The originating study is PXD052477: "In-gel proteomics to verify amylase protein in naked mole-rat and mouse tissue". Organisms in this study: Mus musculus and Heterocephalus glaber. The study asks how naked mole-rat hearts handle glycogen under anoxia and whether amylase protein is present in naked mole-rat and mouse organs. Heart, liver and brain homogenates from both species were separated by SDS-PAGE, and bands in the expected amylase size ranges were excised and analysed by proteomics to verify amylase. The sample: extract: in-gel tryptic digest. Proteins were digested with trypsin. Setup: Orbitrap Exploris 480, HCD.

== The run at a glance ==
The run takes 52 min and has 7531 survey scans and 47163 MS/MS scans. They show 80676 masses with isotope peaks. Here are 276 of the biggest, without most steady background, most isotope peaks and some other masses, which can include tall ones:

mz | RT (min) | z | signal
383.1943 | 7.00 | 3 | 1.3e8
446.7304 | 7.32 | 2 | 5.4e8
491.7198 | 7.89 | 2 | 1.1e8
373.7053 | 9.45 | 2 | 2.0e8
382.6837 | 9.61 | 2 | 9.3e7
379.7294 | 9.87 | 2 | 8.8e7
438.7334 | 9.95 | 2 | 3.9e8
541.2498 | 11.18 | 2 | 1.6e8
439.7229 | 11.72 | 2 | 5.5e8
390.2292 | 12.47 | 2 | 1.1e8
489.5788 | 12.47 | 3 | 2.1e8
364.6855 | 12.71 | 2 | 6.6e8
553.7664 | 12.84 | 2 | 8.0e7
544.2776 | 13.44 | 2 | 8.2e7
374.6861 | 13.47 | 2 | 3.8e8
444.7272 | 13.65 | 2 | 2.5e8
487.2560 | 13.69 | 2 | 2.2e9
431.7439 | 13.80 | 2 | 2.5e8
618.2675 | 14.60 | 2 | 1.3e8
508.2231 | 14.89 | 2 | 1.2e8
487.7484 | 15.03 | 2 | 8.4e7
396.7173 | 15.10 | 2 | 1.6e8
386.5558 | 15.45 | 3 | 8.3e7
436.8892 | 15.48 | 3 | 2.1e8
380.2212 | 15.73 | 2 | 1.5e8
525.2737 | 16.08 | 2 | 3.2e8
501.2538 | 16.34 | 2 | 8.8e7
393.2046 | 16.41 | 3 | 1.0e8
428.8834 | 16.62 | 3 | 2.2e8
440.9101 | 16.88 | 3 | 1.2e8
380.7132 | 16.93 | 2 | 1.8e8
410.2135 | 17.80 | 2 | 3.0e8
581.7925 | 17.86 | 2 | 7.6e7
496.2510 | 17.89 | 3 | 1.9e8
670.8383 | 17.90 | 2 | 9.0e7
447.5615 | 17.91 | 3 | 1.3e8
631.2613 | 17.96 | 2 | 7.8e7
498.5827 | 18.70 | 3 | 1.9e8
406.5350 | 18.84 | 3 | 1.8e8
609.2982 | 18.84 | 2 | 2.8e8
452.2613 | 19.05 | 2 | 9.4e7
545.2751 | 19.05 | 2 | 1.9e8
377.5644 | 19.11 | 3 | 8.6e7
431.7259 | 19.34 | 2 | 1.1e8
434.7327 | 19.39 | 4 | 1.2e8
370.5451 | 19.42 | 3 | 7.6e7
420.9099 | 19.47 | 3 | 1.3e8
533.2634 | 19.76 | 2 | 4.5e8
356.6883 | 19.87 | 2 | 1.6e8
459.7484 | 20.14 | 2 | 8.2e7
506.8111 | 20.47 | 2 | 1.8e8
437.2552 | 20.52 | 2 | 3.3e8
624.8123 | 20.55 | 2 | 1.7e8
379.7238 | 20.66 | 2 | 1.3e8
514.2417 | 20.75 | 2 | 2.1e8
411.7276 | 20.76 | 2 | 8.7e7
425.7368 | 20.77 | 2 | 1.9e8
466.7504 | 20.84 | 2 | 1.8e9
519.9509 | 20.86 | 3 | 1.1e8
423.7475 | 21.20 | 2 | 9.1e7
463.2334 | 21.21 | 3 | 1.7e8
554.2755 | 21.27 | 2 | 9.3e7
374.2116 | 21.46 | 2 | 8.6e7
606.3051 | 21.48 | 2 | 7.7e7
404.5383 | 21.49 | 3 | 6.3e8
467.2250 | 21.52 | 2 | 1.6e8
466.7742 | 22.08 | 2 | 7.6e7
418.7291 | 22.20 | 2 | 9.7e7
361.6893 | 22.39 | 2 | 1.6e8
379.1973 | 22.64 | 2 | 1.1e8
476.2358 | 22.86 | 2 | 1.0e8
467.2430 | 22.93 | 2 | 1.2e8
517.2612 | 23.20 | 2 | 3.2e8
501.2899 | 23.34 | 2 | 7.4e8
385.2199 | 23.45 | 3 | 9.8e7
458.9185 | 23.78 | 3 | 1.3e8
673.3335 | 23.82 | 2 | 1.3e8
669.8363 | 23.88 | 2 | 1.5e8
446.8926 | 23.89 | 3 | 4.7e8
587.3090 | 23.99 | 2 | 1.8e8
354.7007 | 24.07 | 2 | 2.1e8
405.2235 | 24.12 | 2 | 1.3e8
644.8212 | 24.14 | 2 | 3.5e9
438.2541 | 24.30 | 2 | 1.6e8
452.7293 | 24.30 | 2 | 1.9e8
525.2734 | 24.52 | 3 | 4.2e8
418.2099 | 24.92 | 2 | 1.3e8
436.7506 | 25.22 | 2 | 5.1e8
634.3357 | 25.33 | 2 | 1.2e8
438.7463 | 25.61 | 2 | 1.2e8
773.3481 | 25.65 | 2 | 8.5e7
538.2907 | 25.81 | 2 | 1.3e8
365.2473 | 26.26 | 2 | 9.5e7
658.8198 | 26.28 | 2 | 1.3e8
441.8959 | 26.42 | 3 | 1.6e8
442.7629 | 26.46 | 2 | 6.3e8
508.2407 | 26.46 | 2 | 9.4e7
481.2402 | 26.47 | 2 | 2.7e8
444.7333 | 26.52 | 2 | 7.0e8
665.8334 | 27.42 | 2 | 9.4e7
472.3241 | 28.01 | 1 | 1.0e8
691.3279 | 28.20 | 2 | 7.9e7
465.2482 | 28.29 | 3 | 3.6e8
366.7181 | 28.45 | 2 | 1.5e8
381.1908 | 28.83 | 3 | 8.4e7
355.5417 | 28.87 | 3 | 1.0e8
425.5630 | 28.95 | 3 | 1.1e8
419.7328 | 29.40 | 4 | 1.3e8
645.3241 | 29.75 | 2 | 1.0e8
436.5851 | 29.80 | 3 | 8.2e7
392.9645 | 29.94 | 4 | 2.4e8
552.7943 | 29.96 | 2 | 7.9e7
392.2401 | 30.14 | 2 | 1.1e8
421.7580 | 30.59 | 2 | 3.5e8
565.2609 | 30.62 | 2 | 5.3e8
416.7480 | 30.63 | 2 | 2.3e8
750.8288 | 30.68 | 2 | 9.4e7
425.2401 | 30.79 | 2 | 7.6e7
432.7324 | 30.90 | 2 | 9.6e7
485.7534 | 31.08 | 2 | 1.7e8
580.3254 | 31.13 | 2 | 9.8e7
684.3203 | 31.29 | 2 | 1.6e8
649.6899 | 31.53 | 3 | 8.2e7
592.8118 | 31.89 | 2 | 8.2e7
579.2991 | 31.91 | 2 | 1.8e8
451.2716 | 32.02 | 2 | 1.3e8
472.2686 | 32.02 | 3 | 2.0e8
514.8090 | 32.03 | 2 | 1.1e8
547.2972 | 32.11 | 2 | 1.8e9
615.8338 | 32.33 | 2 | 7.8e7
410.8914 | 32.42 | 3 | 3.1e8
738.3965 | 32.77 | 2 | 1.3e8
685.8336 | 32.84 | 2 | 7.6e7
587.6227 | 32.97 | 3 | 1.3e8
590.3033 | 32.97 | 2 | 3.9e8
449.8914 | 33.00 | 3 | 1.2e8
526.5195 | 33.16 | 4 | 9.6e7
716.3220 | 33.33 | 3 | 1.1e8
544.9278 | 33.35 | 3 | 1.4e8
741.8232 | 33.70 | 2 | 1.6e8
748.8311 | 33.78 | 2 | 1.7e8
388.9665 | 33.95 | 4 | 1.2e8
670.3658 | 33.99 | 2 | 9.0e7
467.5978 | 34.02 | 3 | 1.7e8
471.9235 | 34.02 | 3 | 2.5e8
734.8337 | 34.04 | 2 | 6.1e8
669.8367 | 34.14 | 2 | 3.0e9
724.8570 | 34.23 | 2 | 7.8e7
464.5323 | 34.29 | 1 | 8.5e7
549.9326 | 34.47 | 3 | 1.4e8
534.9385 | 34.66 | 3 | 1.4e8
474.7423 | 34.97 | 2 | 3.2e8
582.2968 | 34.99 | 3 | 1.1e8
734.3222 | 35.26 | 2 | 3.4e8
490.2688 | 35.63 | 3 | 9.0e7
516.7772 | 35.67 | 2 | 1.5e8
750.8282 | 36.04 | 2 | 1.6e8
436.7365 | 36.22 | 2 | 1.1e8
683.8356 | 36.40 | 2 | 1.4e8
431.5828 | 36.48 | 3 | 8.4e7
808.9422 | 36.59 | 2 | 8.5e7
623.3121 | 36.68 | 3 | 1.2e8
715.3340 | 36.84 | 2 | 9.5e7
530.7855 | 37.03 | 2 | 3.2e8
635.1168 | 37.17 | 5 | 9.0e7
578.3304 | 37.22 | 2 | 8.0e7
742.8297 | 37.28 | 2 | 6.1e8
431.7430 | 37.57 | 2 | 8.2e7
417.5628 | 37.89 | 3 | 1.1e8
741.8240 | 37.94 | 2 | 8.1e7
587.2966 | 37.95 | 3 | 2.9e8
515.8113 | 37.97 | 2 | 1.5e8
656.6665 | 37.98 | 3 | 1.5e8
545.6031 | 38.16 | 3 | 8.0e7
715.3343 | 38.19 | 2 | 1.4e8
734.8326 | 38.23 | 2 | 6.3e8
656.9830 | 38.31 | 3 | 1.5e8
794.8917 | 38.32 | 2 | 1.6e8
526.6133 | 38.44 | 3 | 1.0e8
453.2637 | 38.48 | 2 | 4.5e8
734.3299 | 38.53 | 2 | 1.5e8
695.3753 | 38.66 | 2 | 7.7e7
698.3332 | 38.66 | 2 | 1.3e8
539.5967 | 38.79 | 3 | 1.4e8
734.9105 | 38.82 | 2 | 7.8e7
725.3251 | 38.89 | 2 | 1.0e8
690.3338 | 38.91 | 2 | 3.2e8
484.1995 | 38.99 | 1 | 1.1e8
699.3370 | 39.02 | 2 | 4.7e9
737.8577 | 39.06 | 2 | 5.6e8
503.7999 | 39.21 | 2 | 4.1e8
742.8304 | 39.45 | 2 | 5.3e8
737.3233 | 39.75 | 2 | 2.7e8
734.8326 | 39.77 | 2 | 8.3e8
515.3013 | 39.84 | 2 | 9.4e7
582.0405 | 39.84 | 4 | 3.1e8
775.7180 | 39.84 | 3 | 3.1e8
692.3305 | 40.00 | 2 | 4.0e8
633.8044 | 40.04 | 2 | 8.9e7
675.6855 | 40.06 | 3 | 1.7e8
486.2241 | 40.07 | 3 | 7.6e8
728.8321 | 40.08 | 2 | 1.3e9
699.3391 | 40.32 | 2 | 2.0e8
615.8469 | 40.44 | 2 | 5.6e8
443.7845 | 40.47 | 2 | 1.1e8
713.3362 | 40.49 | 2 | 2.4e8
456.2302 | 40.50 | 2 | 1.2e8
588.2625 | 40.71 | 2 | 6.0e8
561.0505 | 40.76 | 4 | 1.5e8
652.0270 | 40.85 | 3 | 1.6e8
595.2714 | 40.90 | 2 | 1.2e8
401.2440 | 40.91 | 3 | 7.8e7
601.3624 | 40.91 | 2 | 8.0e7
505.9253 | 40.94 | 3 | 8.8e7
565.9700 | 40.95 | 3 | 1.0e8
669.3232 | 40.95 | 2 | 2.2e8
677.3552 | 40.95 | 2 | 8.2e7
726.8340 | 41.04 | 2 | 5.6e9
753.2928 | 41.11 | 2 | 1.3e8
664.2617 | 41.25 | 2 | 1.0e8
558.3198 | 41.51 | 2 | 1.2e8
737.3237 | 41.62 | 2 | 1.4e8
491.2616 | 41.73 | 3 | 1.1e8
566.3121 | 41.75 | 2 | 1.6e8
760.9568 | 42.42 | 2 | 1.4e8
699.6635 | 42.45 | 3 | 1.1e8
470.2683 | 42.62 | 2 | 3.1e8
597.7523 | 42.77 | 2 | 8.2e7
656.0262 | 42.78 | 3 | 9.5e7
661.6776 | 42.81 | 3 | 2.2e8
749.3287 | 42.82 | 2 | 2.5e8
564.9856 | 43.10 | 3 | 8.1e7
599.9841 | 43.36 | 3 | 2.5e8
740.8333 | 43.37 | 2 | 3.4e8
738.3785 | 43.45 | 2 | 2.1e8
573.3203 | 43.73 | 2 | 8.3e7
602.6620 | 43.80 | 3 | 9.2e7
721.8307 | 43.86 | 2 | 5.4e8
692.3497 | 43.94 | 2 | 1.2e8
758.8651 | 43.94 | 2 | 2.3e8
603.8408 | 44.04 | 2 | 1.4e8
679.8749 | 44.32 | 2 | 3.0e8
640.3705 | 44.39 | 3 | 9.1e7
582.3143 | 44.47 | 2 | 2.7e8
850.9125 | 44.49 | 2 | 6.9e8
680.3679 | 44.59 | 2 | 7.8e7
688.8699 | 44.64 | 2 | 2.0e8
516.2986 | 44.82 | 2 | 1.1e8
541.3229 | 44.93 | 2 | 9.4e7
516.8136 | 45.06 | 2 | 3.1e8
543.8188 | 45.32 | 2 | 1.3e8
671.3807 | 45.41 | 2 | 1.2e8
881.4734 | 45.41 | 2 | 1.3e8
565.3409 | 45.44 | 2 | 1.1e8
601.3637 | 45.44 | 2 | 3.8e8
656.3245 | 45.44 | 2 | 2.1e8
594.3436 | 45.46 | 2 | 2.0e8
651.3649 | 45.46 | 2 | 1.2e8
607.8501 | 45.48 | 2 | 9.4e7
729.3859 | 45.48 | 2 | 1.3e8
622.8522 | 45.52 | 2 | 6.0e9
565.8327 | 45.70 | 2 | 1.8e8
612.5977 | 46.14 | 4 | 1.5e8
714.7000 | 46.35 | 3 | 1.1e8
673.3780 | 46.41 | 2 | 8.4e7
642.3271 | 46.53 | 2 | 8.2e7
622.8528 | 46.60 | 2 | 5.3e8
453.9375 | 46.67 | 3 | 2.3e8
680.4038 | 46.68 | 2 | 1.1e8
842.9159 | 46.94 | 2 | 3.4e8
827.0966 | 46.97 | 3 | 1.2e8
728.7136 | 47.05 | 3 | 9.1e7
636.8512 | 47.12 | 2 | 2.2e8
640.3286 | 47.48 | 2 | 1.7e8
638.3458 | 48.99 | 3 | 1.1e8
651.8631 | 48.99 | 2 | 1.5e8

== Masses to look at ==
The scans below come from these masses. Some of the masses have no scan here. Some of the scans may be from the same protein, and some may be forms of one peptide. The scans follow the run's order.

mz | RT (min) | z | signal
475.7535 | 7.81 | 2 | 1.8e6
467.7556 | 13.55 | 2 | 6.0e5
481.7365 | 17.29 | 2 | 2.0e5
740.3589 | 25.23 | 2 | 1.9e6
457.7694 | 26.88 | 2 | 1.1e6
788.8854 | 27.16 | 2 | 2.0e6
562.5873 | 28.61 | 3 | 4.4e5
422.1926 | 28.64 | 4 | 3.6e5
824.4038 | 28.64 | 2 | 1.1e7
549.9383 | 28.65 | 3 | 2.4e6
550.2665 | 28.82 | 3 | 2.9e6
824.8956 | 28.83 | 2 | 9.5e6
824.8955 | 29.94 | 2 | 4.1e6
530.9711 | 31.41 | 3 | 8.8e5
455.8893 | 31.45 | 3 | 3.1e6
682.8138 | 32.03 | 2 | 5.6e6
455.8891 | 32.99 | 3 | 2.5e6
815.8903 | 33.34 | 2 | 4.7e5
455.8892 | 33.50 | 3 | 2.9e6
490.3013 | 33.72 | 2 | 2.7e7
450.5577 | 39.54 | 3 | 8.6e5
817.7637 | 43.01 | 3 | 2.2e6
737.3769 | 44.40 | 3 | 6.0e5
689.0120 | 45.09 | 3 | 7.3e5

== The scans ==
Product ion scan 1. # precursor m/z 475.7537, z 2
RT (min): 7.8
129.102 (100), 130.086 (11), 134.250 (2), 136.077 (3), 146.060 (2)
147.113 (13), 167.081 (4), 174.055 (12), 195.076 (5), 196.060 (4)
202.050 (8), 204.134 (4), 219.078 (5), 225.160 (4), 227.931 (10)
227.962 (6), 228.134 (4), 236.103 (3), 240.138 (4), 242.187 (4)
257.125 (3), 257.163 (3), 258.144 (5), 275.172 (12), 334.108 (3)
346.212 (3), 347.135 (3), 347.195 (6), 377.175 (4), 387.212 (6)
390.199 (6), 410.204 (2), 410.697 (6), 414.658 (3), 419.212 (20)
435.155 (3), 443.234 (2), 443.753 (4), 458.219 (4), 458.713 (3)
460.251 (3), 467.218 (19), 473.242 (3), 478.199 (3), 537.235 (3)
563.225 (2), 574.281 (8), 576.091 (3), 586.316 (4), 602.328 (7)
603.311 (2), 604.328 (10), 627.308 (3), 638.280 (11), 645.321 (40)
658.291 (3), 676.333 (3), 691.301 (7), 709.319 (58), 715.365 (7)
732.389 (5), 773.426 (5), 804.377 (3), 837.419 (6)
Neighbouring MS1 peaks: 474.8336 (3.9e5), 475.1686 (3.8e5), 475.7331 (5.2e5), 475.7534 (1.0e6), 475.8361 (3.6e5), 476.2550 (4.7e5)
Peak assignments: y1 +K 147.113; y2 +G 204.134; y3 +A 275.172; y4 +D 390.199; y5 +M(+15.99) 537.235; y6 +T 638.280; y7 +A 709.319; y8 +K 837.419; y8++ 419.212; b2 +LK 242.187; b6 676.333; y1-H2O 129.102; y1-NH3 130.086; y3-H2O 257.163; y3-NH3 258.144; y6-CH4SO 574.281; y7-CH4SO 645.321; y8-CH4SO++ 387.212; y8-H2O++ 410.204; y8-NH3++ 410.697; b2-NH3 225.160; parent-CH4SO++ 443.753; int(M(+15.99)DA) 334.108; int(ATM(+15.99)D) 435.155
Matches: {"LKATM(+15.99)DAGK": "99%"}
Source protein: Adenylate kinase 2, mitochondrial (AK2, G5B5K5, Heterocephalus glaber)

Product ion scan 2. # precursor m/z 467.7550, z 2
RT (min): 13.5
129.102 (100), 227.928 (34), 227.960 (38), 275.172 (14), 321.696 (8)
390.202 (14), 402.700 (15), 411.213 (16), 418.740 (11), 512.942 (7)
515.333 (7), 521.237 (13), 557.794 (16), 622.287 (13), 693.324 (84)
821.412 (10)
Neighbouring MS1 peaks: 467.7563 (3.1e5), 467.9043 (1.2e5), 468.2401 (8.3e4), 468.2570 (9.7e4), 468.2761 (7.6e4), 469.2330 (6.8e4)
Against scan 1, the neutral mass is about 16.00 Da lighter. Recurring here: that scan's y3 and y4. Moved by the same mass, divided by the ion's charge: scan 1's y5 to 521.237, y6 to 622.287, y7 to 693.324, y8 to 821.412, y8++ to 411.213.
Peak assignments: y3 +AGK 275.172; y4 +D 390.202; y5 +M 521.237; y6 +T 622.287; y7 +A 693.324; y8 +K 821.412; y8++ 411.213; y1-H2O 129.102; y8-NH3++ 402.700
Matches: {"LKATMDAGK": "99%"}
Source protein: Adenylate kinase 2, mitochondrial (AK2, G5B5K5, Heterocephalus glaber)

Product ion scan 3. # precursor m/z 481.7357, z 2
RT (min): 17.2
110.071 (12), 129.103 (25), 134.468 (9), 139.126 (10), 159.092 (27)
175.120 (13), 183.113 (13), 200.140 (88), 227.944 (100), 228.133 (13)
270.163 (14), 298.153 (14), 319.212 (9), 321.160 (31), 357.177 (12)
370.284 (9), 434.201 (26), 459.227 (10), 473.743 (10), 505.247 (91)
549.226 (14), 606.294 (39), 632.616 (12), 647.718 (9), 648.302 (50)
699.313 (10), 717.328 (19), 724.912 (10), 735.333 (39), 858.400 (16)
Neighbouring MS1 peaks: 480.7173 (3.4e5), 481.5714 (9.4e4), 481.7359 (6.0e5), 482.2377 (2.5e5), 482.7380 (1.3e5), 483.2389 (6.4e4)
Peak assignments: y2 +C(+71.04)K 321.160; y4 +PS 505.247; y5 +T 606.294; y6 +E 735.333; b2 +NL 228.133; b3 +E 357.177; y1-H2O 129.103; y6-H2O 717.328; a2 200.140
Matches: {"NLETPSC(+71.04)K": "75%"}
Source protein: Adenylate kinase 2, mitochondrial (AK2, G5B5K5, Heterocephalus glaber), if the peptide is right

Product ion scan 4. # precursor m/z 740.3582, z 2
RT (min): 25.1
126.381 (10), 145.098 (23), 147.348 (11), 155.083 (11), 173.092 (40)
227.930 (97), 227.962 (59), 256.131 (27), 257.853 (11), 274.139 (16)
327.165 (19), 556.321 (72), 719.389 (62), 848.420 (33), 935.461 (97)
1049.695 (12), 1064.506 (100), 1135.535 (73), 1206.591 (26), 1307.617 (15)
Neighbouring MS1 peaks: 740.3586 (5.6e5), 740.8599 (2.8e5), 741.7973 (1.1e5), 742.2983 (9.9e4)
Peak assignments: y5 556.321; y6 +Y 719.389; y7 +E 848.420; y8 +S 935.461; y9 +E 1064.506; y10 +A 1135.535; y11 +A 1206.591; y12 +T 1307.617; b2 +TA 173.092; b3 +T 274.139; b2-H2O 155.083; b3-H2O 256.131; b4-H2O 327.165; a2 145.098
Matches: {"TATAAESEYPNGIR": "99%"}
Source protein: Adenylate kinase 2, mitochondrial (AK2, G5B5K5, Heterocephalus glaber)

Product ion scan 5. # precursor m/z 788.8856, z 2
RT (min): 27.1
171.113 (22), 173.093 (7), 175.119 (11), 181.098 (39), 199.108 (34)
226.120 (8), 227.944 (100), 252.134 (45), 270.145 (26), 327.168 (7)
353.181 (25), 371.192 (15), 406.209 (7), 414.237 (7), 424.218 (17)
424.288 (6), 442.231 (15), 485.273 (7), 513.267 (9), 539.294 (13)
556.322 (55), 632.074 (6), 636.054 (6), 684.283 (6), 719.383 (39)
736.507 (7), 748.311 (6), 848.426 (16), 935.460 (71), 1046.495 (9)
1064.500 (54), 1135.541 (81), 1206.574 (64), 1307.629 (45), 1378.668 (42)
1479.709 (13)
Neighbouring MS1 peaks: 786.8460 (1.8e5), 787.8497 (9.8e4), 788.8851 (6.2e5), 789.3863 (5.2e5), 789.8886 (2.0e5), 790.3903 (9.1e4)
Against scan 4, this peptide measures about 97.05 Da heavier. Shared peaks include that scan's y5, y6, y7, y8, y9, y10, y11 and y12. Moved by the same mass: scan 4's b2 to 270.145 (b3 here), b3 to 371.192 (b4 here).
Peak assignments: y1 +R 175.119; y5 556.322; y6 +Y 719.383; y7 +E 848.426; y8 +S 935.460; y9 +E 1064.500; y10 +A 1135.541; y11 +A 1206.574; y12 +T 1307.629; y13 +A 1378.668; y14 +T 1479.709; b2 +PT 199.108; b3 +A 270.145; b4 +T 371.192; b5 +A 442.231; b6 +A 513.267; y5-NH3 539.294; y9-H2O 1046.495; b2-H2O 181.098; b3-H2O 252.134; b4-H2O 353.181; b5-H2O 424.218; a2 171.113; a5 414.237; a6 485.273; int(TA) 173.093
Matches: {"PTATAAESEYPNGIR": "99%"}
Source protein: Adenylate kinase 2, mitochondrial (AK2, G5B5K5, Heterocephalus glaber)

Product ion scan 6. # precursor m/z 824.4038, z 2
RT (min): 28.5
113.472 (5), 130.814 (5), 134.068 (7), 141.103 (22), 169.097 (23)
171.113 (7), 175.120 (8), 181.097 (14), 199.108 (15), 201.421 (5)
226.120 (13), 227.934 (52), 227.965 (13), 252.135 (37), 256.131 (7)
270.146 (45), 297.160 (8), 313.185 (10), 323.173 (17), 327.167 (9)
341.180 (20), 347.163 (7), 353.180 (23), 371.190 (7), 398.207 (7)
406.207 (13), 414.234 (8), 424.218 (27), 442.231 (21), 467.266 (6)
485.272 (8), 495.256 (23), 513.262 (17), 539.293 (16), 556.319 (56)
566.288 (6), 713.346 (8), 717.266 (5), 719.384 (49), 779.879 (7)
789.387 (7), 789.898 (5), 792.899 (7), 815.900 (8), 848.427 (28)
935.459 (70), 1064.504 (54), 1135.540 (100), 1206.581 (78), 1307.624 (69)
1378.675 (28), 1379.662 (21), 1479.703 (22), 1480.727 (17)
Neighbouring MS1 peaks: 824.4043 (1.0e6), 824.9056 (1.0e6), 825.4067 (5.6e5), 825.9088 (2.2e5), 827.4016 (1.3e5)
Against scan 5, the neutral mass is about 71.04 Da heavier. The peaks in common include that scan's y7, y8, y9, y10, y11, y12, y13 and y14. Moved by the same mass: that scan's b2 to 270.146 (b3 here), b3 to 341.180 (b4 here), b4 to 442.231 (b5 here), b5 to 513.262 (b6 here).
Peak assignments: y1 +R 175.120; y5 556.319; y6 +Y 719.384; y7 +E 848.427; y8 +S 935.459; y9 +E 1064.504; y10 +A 1135.540; y11 +A 1206.581; y12 +T 1307.624; y13 +A 1378.675; y14 +T 1479.703; b2 +AP 169.097; b3 +T 270.146; b4 +A 341.180; b5 +T 442.231; b6 +A 513.262; b8 +AE 713.346; y5-NH3 539.293; y15-H2O++ 779.879; b3-H2O 252.135; b4-H2O 323.173; b5-H2O 424.218; b6-H2O 495.256; b7-H2O 566.288; a2 141.103; a4 313.185; a5 414.234; a6 485.272; parent-NH3++ 815.900; int(GI) 171.113; int(PT-H2O) 181.097; int(PT) 199.108
Matches: {"APTATAAESEYPNGIR": "99%"}
Source protein: Adenylate kinase 2, mitochondrial (AK2, G5B5K5, Heterocephalus glaber)

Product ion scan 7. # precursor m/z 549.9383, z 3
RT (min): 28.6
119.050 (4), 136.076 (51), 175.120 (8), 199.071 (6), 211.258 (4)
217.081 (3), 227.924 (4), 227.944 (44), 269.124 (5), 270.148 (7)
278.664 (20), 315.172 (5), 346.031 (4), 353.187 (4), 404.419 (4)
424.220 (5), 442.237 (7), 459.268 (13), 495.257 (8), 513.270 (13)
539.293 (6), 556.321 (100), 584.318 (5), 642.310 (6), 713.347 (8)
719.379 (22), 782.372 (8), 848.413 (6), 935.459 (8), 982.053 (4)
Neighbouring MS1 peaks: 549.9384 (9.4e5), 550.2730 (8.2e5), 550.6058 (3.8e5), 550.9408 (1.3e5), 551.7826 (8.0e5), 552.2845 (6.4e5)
The same neutral mass as scan 6, at another charge and at about the same time. Recurring here: that scan's b5, b6, b8, y1, y5, y6, y7 and y8.
Peak assignments: y1 +R 175.120; y4 +NGI 459.268; y5 +P 556.321; y5++ 278.664; y6 +Y 719.379; y7 +E 848.413; y8 +S 935.459; b3 +APT 270.148; b5 +AT 442.237; b6 +A 513.270; b8 +AE 713.347; y5-NH3 539.293; b5-H2O 424.220; b6-H2O 495.257; b9-H2O 782.372; int(ES-H2O) 199.071; int(ES) 217.081; int(PNG) 269.124; imm Y 136.076
Matches: {"APTATAAESEYPNGIR": "99%"}
Source protein: Adenylate kinase 2, mitochondrial (AK2, G5B5K5, Heterocephalus glaber)

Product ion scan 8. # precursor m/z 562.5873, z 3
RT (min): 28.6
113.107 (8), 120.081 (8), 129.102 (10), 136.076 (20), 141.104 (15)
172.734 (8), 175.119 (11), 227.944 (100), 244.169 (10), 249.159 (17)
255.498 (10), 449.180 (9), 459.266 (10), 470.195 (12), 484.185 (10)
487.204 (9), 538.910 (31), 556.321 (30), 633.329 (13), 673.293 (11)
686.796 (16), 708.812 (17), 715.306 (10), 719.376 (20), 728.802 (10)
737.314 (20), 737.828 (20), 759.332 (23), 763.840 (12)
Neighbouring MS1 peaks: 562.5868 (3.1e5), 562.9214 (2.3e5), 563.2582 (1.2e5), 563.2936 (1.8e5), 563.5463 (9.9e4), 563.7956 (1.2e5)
Against scan 7, the neutral mass is about 37.95 Da heavier. Shared peaks include scan 7's y1, y4, y5 and y6.
Peak assignments: y1 +R 175.119; y4 +NGI 459.266; y5 +P 556.321; y6 +Y 719.376; y8++ +SE(+37.95) 487.204; y12++ 673.293; y13++ +A 708.812; y14++ +T 759.332; y15+++ +P 538.910; a2 141.104; imm Y 136.076
Matches: {"APTATAAESEYPNGIR with a calcium ion in place of two protons (+37.947 Da) (unlocalised)": "90%"}
Source protein: Adenylate kinase 2, mitochondrial (AK2, G5B5K5, Heterocephalus glaber)

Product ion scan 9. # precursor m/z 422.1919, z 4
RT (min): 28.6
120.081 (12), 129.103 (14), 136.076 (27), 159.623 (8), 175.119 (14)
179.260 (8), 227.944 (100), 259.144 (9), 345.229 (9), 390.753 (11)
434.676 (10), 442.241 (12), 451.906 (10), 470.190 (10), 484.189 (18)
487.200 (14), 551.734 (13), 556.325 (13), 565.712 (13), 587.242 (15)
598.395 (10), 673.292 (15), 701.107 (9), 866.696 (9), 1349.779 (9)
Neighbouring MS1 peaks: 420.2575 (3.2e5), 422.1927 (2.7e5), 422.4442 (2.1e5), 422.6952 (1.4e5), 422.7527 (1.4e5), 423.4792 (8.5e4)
Peak assignments: y1 +R 175.119; y3 +GI 345.229; y5 +PN 556.325; y8++ +SE(+37.95)Y 487.200; y9++ +E 551.734; y10++ +A 587.242; y12++ +TA 673.292; y4-NH3 442.241; imm Y 136.076
Matches: {"APTATAAESEYPNGIR + a calcium ion in place of two protons (+37.947 Da) (site open)": "40%"}
Source protein: Adenylate kinase 2, mitochondrial (AK2, G5B5K5, Heterocephalus glaber), if the peptide is right

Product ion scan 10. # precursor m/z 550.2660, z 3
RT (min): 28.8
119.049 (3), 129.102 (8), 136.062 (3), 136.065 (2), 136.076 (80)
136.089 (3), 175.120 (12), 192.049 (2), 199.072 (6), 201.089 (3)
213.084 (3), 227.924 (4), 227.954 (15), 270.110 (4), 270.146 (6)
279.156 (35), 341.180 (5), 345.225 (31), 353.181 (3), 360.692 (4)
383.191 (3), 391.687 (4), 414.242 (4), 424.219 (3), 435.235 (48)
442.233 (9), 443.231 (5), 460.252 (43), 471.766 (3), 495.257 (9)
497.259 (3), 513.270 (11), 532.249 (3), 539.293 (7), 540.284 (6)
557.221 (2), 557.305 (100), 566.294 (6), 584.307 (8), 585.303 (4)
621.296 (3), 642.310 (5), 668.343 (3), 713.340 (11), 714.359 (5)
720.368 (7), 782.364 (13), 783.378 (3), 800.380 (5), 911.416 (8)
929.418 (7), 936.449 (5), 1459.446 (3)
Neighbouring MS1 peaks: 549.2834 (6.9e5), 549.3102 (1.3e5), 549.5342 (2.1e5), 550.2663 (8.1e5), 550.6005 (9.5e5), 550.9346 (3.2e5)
Relative to scan 7, the neutral mass is about 0.98 Da heavier. The peaks in common include that scan's b3, b5, b6, b8 and y1. Moved by the same mass, divided by the ion's charge: scan 7's y4 to 460.252, y5 to 557.305, y5++ to 279.156, y6 to 720.368, y8 to 936.449.
Peak assignments: y1 +R 175.120; y3 +GI 345.225; y4 +N(+0.98) 460.252; y5 +P 557.305; y5++ 279.156; y6 +Y 720.368; y6++ 360.692; y8 +SE 936.449; b3 +APT 270.146; b4 +A 341.180; b5 +T 442.233; b6 +A 513.270; b7 +A 584.307; b8 +E 713.340; b9 +S 800.380; b10 +E 929.418; y2-NH3++ 136.089; y4-NH3 443.231; y5-NH3 540.284; b5-H2O 424.219; b6-H2O 495.257; b7-H2O 566.294; b9-H2O 782.364; b10-H2O 911.416; int(AE) 201.089; int(PN(+0.98)G) 270.110; int(PN(+0.98)GI) 383.191; imm Y 136.076
Matches: {"APTATAAESEYPN(+0.98)GIR": "98%"}
Source protein: Adenylate kinase 2, mitochondrial (AK2, G5B5K5, Heterocephalus glaber)

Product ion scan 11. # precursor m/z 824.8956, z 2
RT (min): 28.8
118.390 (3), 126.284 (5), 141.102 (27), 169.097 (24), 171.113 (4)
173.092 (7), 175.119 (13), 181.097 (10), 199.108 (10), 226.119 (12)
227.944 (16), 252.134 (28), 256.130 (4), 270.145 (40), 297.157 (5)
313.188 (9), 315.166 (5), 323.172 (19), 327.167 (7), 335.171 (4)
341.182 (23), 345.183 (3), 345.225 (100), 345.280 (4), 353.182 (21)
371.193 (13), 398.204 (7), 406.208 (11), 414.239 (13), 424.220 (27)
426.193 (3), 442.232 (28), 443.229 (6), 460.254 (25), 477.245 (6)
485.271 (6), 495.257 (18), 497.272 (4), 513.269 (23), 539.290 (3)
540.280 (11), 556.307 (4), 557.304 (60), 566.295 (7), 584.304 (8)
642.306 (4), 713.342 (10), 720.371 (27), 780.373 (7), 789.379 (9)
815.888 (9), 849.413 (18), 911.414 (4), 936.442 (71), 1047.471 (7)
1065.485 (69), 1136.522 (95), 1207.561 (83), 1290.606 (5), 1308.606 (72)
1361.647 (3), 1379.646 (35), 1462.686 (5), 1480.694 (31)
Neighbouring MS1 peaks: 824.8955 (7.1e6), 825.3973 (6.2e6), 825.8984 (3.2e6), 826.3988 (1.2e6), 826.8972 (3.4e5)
The same neutral mass as scan 10, in a different charge state and at about the same time. The peaks in common include that scan's b7, b8, y1, y3, y4, y5, y6 and y8.
Peak assignments: y1 +R 175.119; y3 +GI 345.225; y4 +N(+0.98) 460.254; y5 +P 557.304; y6 +Y 720.371; y7 +E 849.413; y8 +S 936.442; y9 +E 1065.485; y10 +A 1136.522; y11 +A 1207.561; y12 +T 1308.606; y13 +A 1379.646; y14 +T 1480.694; y15++ +P 789.379; b2 +AP 169.097; b3 +T 270.145; b4 +A 341.182; b5 +T 442.232; b6 +A 513.269; b7 +A 584.304; b8 +E 713.342; y4-NH3 443.229; y5-NH3 540.280; y9-H2O 1047.471; y12-H2O 1290.606; y13-H2O 1361.647; y14-H2O 1462.686; y15-H2O++ 780.373; b3-H2O 252.134; b4-H2O 323.172; b5-H2O 424.220; b6-H2O 495.257; b7-H2O 566.295; b10-H2O 911.414; a2 141.102; a4 313.188; a5 414.239; a6 485.271; a7 556.307; parent-H2O++ 815.888; int(GI) 171.113; int(TA) 173.092; int(PT-H2O) 181.097; int(PT) 199.108; int(ATAA) 315.166; int(PTAT) 371.193
Matches: {"APTATAAESEYPN(+0.98)GIR": "99%"}
Source protein: Adenylate kinase 2, mitochondrial (AK2, G5B5K5, Heterocephalus glaber)

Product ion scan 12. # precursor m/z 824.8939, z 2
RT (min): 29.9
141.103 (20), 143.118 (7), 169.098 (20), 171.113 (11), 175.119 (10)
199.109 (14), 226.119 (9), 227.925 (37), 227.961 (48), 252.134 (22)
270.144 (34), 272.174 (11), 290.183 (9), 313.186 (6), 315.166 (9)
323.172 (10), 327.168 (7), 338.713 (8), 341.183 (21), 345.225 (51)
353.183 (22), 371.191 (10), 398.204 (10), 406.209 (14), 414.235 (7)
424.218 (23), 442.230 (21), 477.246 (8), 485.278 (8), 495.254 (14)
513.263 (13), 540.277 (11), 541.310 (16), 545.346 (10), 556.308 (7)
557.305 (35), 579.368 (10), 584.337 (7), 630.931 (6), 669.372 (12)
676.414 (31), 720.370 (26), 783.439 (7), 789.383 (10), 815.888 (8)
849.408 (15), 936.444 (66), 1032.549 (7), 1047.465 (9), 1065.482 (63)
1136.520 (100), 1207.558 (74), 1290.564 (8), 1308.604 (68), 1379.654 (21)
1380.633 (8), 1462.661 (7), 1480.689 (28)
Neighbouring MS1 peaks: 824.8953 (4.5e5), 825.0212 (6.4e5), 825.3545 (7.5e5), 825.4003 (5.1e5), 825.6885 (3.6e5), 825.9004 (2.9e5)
Same neutral mass as scan 10, in a different charge state. The peaks in common include that scan's b4, b5, b6, y1, y3, y5, y6 and y8.
Peak assignments: y1 +R 175.119; y3 +GI 345.225; y5 +PN(+0.98) 557.305; y6 +Y 720.370; y7 +E 849.408; y8 +S 936.444; y9 +E 1065.482; y10 +A 1136.520; y11 +A 1207.558; y12 +T 1308.604; y13 +A 1379.654; y14 +T 1480.689; y15++ +P 789.383; b2 +AP 169.098; b3 +T 270.144; b4 +A 341.183; b5 +T 442.230; b6 +A 513.263; y5-NH3 540.277; y9-H2O 1047.465; y14-H2O 1462.661; b3-H2O 252.134; b4-H2O 323.172; b5-H2O 424.218; b6-H2O 495.254; a2 141.103; a4 313.186; a5 414.235; parent-H2O++ 815.888; int(GI-CO) 143.118; int(GI) 171.113; int(PT) 199.109; int(ATAA) 315.166; int(PTAT) 371.191
Matches: {"APTATAAESEYPN(+0.98)GIR": "98%"}
Source protein: Adenylate kinase 2, mitochondrial (AK2, G5B5K5, Heterocephalus glaber)

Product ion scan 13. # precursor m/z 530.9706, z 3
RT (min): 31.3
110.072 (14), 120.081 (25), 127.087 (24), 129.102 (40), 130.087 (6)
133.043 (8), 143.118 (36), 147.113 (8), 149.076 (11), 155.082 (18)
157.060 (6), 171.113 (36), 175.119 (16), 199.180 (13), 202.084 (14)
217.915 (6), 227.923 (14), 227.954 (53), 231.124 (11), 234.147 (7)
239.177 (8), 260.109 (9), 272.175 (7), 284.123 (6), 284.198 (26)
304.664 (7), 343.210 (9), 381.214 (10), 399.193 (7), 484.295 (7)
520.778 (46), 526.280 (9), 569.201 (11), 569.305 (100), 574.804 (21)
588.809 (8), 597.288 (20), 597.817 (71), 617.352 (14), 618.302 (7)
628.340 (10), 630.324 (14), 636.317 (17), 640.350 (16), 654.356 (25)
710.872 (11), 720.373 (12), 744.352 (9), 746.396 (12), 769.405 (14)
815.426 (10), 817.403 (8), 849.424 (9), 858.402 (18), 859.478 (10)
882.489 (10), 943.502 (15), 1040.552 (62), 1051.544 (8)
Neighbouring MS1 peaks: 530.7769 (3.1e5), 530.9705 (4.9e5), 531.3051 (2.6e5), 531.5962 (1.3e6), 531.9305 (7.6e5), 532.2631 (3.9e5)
Peak assignments: y1 +R 175.119; y2 +P 272.175; y3 +A 343.210; y6 +GTQ(+0.98) 630.324; y10 943.502; y11 +P 1040.552; y11++ 520.778; y12++ +P 569.305; y13++ +G 597.817; y14++ +L 654.356; b2 +AV 171.113; b3 +L 284.198; y13-H2O++ 588.809; a2 143.118; int(GP-CO) 127.087; int(GP) 155.082
Matches: {"AVLLGPPGAGKGTQ(+0.98)APR": "95%"}
Source protein: Adenylate kinase 2, mitochondrial (AK2, G5B5K5, Heterocephalus glaber)

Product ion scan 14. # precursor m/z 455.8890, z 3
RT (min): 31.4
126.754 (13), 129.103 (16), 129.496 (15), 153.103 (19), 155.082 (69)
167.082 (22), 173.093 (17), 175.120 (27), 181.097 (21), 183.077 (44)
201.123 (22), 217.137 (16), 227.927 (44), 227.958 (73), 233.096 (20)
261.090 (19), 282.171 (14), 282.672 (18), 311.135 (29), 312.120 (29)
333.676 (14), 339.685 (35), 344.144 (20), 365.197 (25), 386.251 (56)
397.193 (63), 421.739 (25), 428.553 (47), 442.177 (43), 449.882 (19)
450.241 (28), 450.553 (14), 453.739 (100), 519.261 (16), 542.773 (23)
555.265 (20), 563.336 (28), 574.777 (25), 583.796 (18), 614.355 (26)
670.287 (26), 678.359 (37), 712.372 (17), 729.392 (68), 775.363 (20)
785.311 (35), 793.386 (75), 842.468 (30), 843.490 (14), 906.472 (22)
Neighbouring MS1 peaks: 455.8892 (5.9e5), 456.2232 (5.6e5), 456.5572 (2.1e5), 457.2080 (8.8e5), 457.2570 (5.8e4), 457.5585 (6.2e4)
Peak assignments: y1 +R 175.120; y3 +M(+15.99)K 450.241; y4 +L 563.336; y4++ 282.171; y5 +D 678.359; y5++ 339.685; y6 +D 793.386; y6++ 397.193; y7 +L 906.472; y7++ 453.739; y8++ +M 519.261; y3-CH4SO 386.251; y6-CH4SO 729.392; y6-CH4SO++ 365.197; y7-CH4SO 842.468; y7-CH4SO++ 421.739; y9-H2O++ 574.777; b2-NH3 183.077; b3-H2O 311.135; b3-NH3 312.120; b4-H2O 442.177; b5-H2O 555.265; b6-H2O 670.287; b7-H2O 785.311; parent-H2O+++ 449.882; int(EM-CO) 233.096; int(EM) 261.090; int(LDD) 344.144
Matches: {"QAEMLDDLM(+15.99)KR": "99%"}
Source protein: Adenylate kinase 2, mitochondrial (AK2, G5B5K5, Heterocephalus glaber)

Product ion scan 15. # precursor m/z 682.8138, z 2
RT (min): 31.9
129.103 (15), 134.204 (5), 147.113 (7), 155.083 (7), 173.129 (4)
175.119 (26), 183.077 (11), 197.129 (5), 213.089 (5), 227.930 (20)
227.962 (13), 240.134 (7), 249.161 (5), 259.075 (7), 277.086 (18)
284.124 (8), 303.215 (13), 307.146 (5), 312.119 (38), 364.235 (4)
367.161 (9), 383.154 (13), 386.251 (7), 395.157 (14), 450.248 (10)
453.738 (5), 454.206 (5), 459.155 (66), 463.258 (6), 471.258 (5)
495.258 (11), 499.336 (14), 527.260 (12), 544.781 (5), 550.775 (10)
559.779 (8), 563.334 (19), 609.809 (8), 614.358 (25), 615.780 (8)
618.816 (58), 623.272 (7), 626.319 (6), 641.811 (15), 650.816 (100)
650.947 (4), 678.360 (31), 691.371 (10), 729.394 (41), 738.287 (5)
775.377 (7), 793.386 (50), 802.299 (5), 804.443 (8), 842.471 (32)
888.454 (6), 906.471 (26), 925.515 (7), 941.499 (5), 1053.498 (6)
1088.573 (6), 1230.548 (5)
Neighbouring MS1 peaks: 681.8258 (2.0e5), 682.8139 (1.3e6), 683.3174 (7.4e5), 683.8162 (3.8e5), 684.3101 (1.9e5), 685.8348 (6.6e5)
Against scan 14, the neutral mass is about 1.03 Da lighter. The peaks in common include scan 14's y1, y3, y4, y5, y6, y7 and y7++.
Peak assignments: y1 +R 175.119; y2 +K 303.215; y3 +M(+15.99) 450.248; y4 +L 563.334; y5 +D 678.360; y6 +D 793.386; y7 +L 906.471; y7++ 453.738; y8 +M(+15.99) 1053.498; y8++ 527.260; b2 +(-17.03)-QA 183.077; b3 +E 312.119; b4 +M(+15.99) 459.155; b7 +LDD 802.299; y3-CH4SO 386.251; y4-CH4SO 499.336; y5-CH4SO 614.358; y6-CH4SO 729.394; y6-H2O 775.377; y7-CH4SO 842.471; y7-H2O 888.454; y8-CH4SO++ 495.258; b4-CH4SO 395.157; a2 155.083; a3 284.124; parent-CH4SO++ 650.816
Matches: {"(-17.03)-QAEM(+15.99)LDDLM(+15.99)KR": "99%"}
Source protein: Adenylate kinase 2, mitochondrial (AK2, G5B5K5, Heterocephalus glaber)

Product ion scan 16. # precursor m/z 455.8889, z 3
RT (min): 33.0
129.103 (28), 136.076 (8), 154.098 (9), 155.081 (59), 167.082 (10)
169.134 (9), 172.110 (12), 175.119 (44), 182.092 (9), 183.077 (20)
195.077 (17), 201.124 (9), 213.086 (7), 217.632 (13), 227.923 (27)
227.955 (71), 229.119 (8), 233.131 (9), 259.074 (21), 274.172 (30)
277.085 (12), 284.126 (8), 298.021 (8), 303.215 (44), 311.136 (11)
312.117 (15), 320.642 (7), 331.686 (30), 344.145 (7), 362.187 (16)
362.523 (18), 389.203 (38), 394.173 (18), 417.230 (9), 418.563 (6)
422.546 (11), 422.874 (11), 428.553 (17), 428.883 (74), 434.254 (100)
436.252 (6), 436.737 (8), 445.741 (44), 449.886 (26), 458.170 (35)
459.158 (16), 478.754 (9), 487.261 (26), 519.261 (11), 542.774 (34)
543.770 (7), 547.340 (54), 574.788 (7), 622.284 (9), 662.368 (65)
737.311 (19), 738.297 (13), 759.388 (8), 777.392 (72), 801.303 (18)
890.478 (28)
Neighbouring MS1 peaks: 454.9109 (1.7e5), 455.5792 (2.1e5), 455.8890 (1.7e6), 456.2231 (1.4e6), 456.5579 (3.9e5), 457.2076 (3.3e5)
Peak assignments: y1 +R 175.119; y2 +K 303.215; y3 +M 434.254; y3++ 217.632; y4 +L 547.340; y4++ 274.172; y5 +D 662.368; y5++ 331.686; y6 +D 777.392; y6++ 389.203; y7 +L 890.478; y7++ 445.741; y8++ +M(+15.99) 519.261; y3-NH3 417.230; y6-H2O 759.388; y7-H2O++ 436.737; y8-CH4SO++ 487.261; b2-H2O 182.092; b2-NH3 183.077; b3-H2O 311.136; b3-NH3 312.117; b4-H2O 458.170; b4-NH3 459.158; b7-H2O 801.303; a2 172.110; parent-H2O+++ 449.886; int(LD-CO) 201.124; int(LD) 229.119; int(EM(+15.99)-H2O) 259.074; int(EM(+15.99)) 277.085; int(LDD) 344.145
Matches: {"QAEM(+15.99)LDDLMKR": "99%"}
Source protein: Adenylate kinase 2, mitochondrial (AK2, G5B5K5, Heterocephalus glaber)

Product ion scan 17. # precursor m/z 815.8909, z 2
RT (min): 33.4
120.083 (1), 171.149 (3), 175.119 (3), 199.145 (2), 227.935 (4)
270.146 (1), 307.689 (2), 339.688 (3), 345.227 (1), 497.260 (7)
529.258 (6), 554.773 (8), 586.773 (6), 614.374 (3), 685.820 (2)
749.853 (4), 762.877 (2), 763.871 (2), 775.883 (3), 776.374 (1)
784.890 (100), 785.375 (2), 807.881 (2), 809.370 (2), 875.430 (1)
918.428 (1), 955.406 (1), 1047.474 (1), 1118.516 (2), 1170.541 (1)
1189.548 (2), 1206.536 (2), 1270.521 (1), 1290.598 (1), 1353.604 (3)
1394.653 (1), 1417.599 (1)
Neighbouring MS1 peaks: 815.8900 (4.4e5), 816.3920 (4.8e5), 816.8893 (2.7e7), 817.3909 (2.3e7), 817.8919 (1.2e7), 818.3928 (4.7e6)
Peak assignments: y1 +R 175.119; y3 +GI 345.227; y8 918.428; y9 +E 1047.474; y10 +A 1118.516; y12 +TA 1290.598; b3 +APT 270.146; b12 1189.548; y11-NH3++ 586.773
Matches: {"APTATAAESEYPN(-17.03)GIR": "35%"}
Source protein: Adenylate kinase 2, mitochondrial (AK2, G5B5K5, Heterocephalus glaber), if the peptide is right

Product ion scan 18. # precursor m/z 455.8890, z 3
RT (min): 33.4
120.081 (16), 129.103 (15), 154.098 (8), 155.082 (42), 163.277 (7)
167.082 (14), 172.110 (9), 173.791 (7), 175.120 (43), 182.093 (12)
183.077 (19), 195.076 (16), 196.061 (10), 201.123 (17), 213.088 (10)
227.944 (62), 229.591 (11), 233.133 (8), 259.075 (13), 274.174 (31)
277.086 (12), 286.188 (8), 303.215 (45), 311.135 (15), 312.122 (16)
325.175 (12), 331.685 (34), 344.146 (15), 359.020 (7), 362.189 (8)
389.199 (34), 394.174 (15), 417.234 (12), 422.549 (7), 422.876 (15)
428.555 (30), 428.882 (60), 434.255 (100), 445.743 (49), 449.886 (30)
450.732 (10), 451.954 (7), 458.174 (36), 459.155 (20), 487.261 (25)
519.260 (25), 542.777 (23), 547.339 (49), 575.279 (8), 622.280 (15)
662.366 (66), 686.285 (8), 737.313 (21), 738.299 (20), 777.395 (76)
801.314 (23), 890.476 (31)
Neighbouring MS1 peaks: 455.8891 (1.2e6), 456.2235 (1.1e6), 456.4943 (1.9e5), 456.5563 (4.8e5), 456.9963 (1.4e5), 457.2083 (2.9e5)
Same precursor as scan 16 and at about the same time. Recurring here: scan 16's y4++, y5, y5++, y6, y6++, y7, y7++ and y8++.
Peak assignments: y1 +R 175.120; y2 +K 303.215; y3 +M 434.255; y4 +L 547.339; y4++ 274.174; y5 +D 662.366; y5++ 331.685; y6 +D 777.395; y6++ 389.199; y7 +L 890.476; y7++ 445.743; y8++ +M(+15.99) 519.260; y2-NH3 286.188; y3-NH3 417.234; y8-CH4SO++ 487.261; b2-H2O 182.093; b2-NH3 183.077; b3-H2O 311.135; b3-NH3 312.122; b4-H2O 458.174; b4-NH3 459.155; b6-H2O 686.285; b7-H2O 801.314; a2 172.110; parent-H2O+++ 449.886; int(EM(+15.99)-H2O) 259.075; int(EM(+15.99)) 277.086; int(LDD) 344.146
Matches: {"QAEM(+15.99)LDDLMKR": "99%"}
Source protein: Adenylate kinase 2, mitochondrial (AK2, G5B5K5, Heterocephalus glaber)

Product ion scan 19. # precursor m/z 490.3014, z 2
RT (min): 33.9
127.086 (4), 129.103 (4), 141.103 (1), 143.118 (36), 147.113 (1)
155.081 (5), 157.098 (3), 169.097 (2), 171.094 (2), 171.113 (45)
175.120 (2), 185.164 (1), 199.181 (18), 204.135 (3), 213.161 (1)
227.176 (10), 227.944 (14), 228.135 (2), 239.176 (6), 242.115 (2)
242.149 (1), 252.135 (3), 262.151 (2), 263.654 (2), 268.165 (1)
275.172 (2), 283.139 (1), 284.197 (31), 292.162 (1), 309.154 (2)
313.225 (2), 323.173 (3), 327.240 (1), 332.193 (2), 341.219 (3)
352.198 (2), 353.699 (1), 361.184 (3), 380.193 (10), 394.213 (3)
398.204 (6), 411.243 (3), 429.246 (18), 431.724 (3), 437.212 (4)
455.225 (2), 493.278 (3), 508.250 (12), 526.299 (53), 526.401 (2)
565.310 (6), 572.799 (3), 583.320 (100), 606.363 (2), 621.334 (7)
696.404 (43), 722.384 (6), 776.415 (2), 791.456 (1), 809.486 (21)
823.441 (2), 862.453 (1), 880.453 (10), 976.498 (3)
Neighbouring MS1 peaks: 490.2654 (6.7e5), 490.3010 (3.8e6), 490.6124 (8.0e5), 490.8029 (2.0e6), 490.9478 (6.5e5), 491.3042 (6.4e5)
Compared with scan 13, the neutral mass is about 611.30 Da lighter. Shared peaks include that scan's b2 and b3. Moved by the same mass, divided by the ion's charge: that scan's y10 to 332.193 (y4 here), y11 to 429.246 (y5 here), y12++ to 263.654 (y6++ here), y13++ to 292.162 (y7++ here).
Peak assignments: y1 +K 147.113; y2 +G 204.135; y3 +A 275.172; y4 +G 332.193; y5 +P 429.246; y6 +P 526.299; y6++ 263.654; y7 +G 583.320; y7++ 292.162; y8 +L 696.404; y9 +L 809.486; b2 +AV 171.113; b3 +L 284.197; y1-H2O 129.103; a2 143.118; int(GP-CO) 127.086; int(GP) 155.081; int(VL-CO) 185.164; int(LL-CO) 199.181; int(VL) 213.161; int(LL) 227.176; int(GPP) 252.135; int(LGP) 268.165; int(PGAG) 283.139; int(GPPG) 309.154; int(PPGA) 323.173; int(PPGAG) 380.193
Matches: {"AVLLGPPGAGK": "99%"}
Source protein: Adenylate kinase 2, mitochondrial (AK2, G5B5K5, Heterocephalus glaber)

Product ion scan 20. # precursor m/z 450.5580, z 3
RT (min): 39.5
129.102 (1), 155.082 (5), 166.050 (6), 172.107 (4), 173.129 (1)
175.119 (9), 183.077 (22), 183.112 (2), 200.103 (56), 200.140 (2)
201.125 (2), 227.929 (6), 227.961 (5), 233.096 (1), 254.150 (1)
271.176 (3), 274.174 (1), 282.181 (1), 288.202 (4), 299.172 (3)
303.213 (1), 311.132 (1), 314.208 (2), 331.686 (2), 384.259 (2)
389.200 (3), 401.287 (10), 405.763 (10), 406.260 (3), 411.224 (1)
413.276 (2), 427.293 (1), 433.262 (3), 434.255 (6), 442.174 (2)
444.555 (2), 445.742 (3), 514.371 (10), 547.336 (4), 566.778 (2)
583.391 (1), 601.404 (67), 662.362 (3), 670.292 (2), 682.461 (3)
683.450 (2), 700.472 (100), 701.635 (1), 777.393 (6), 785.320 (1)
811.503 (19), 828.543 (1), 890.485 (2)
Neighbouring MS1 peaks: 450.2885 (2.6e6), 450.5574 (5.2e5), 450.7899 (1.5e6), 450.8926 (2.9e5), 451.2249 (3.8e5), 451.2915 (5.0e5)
Compared with scan 16, the neutral mass is about 15.99 Da lighter. The peaks in common include that scan's y4, y4++, y5, y5++, y6, y6++, y7 and y7++.
Peak assignments: y1 +R 175.119; y2 +K 303.213; y3 +M 434.255; y4 +L 547.336; y4++ 274.174; y5 +D 662.362; y5++ 331.686; y6 +D 777.393; y6++ 389.200; y7 +L 890.485; y7++ 445.742; b2 +QA 200.103; y9-H2O++ 566.778; b2-NH3 183.077; b3-H2O 311.132; b4-H2O 442.174; b6-H2O 670.292; b7-H2O 785.320; a2 172.107; parent-H2O+++ 444.555
Matches: {"QAEMLDDLMKR": "99%"}
Source protein: Adenylate kinase 2, mitochondrial (AK2, G5B5K5, Heterocephalus glaber)
Probably mixed in: AQVSLLIR/2 at m/z 450.29, with y2 288.202; b3 299.172; y3 401.287; y4 514.371; y5 601.404; y6 700.472

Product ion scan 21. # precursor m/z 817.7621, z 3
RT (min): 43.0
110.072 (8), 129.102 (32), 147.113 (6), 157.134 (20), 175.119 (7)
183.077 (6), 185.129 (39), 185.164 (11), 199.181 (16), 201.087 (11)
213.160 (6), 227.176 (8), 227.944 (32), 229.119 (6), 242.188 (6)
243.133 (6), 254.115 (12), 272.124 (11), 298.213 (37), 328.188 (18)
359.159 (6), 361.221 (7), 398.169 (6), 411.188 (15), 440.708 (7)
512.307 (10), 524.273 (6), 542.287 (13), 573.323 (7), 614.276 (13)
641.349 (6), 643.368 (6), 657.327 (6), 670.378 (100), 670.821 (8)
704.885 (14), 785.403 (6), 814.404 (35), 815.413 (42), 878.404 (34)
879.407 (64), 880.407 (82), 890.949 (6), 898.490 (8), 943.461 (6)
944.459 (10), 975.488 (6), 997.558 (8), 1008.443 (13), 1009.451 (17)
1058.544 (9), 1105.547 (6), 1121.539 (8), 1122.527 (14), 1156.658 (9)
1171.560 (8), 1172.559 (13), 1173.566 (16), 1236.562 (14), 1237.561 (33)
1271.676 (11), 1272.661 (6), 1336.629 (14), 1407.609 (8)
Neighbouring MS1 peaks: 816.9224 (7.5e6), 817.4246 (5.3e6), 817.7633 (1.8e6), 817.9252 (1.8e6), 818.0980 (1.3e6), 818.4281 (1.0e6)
Peak assignments: y1 +K 147.113; y20++ 1105.547; b2 +LK 242.188; b18++ 975.488; y1-H2O 129.102
Matches: {"LKATM(+15.99)DAGKLVSDEM(+15.99)VVELIEK": "60%"}
Source protein: Adenylate kinase 2, mitochondrial (AK2, G5B5K5, Heterocephalus glaber), if the peptide is right
Probably mixed in: AILVDLEPGTM(+15.99)DSVR/2 at m/z 816.42, with y1 175.119; b2 185.129; b3 298.213; y3 361.221; b5 512.307; y8 878.404

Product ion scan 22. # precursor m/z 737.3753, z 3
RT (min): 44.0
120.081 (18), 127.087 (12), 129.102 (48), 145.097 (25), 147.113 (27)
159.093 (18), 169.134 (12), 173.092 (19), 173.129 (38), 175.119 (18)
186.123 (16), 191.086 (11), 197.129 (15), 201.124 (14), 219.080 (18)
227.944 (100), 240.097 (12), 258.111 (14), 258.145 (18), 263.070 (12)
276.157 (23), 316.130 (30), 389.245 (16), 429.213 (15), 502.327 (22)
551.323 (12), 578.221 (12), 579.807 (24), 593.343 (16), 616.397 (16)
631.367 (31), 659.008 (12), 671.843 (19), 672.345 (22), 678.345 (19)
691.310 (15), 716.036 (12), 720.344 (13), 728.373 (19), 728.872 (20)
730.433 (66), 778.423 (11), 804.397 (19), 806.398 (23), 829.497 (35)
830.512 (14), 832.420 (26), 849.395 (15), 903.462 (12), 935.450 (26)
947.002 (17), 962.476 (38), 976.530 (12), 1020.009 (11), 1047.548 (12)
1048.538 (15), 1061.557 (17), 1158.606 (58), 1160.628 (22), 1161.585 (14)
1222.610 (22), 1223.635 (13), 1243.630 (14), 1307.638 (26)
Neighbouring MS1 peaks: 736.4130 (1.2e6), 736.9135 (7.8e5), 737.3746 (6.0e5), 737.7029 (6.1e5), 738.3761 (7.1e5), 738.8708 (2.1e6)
Peak assignments: y1 +K 147.113; y2 +E 276.157; y3 +I 389.245; y4 +L 502.327; y5 +E 631.367; y6 +V 730.433; y7 +V 829.497; y8 +M(+15.99) 976.530; y11 +SDE 1307.638; b2 +AT 173.092; b7 691.310; b8 +L 804.397; b9 +V 903.462; y1-H2O 129.102; y2-H2O 258.145; a2 145.097; parent-CH4SO+++ 716.036
Matches: {"ATM(+15.99)DAGKLVSDEM(+15.99)VVELIEK": "90%"}
Source protein: Adenylate kinase 2, mitochondrial (AK2, G5B5K5, Heterocephalus glaber)

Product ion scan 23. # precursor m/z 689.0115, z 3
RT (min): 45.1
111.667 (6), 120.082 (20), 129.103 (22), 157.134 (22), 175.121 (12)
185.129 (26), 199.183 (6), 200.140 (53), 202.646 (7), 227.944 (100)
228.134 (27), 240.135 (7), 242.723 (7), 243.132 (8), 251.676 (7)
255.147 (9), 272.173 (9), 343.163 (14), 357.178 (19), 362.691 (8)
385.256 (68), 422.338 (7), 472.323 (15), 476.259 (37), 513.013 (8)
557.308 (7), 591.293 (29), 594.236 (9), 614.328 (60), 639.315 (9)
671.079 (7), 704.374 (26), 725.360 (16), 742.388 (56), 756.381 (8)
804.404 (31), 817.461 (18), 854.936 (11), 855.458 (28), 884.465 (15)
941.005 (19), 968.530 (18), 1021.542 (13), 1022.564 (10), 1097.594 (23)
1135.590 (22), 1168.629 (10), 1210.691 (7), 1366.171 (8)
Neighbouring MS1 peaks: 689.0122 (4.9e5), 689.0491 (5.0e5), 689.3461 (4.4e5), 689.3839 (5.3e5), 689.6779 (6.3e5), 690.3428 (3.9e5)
Peak assignments: y1 +R 175.121; y2 +P 272.173; y4 +GF 476.259; y5 +D 591.293; y6 +L 704.374; y7 +L 817.461; y9 +GF 1021.542; y10 +N 1135.590; y14++ 804.404; y15++ +T 854.936; b2 +NL 228.134; b3 +E 357.178; y2-NH3 255.147; a2 200.140; imm F 120.082
Matches: {"NLETPSC(+57.02)KNGFLLDGFPR": "99%"}
Source protein: Adenylate kinase 2, mitochondrial (AK2, G5B5K5, Heterocephalus glaber)

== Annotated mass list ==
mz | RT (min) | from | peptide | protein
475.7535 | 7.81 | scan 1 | LKATM(+15.99)DAGK | AK2
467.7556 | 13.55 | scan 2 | LKATMDAGK | AK2
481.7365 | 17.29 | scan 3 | NLETPSC(+71.04)K (uncertain) | AK2, if the peptide is right
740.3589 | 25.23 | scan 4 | TATAAESEYPNGIR | AK2
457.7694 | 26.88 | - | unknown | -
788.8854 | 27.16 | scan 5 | PTATAAESEYPNGIR | AK2
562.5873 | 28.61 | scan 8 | APTATAAESEYPNGIR + a calcium ion in place of two protons (+37.947 Da) (site open) | AK2
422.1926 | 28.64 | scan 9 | APTATAAESEYPNGIR + a calcium ion in place of two protons (+37.947 Da) (site open) (only a guess) | AK2, if the peptide is right
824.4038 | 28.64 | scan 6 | APTATAAESEYPNGIR | AK2
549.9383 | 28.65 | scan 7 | APTATAAESEYPNGIR | AK2
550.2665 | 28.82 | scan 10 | APTATAAESEYPN(+0.98)GIR | AK2
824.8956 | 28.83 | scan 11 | APTATAAESEYPN(+0.98)GIR | AK2
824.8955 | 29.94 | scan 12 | APTATAAESEYPN(+0.98)GIR | AK2
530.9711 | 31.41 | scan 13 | AVLLGPPGAGKGTQ(+0.98)APR | AK2
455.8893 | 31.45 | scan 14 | QAEMLDDLM(+15.99)KR | AK2
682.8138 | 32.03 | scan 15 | (-17.03)-QAEM(+15.99)LDDLM(+15.99)KR | AK2
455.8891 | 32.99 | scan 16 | QAEM(+15.99)LDDLMKR | AK2
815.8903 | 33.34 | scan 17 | APTATAAESEYPN(-17.03)GIR (only a guess) | AK2, if the peptide is right
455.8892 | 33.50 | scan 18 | QAEM(+15.99)LDDLMKR | AK2
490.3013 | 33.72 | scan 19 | AVLLGPPGAGK | AK2
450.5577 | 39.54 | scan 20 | QAEMLDDLMKR | AK2
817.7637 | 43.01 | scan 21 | LKATM(+15.99)DAGKLVSDEM(+15.99)VVELIEK (uncertain) | AK2, if the peptide is right
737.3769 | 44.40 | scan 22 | ATM(+15.99)DAGKLVSDEM(+15.99)VVELIEK | AK2
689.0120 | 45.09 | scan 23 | NLETPSC(+57.02)KNGFLLDGFPR | AK2

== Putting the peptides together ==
- Scans 1, 2, 4, 5, 6, 7, 8, 10, 11, 12, 13, 14, 15, 16, 18, 19, 20, 22 and 23: 9 peptides of Adenylate kinase 2, mitochondrial (AK2, G5B5K5, Heterocephalus glaber). These scans cover residues 2-34, 64-103 and 107-117 of its 239 residues. Scans 3, 9, 17 and 21 may belong here too.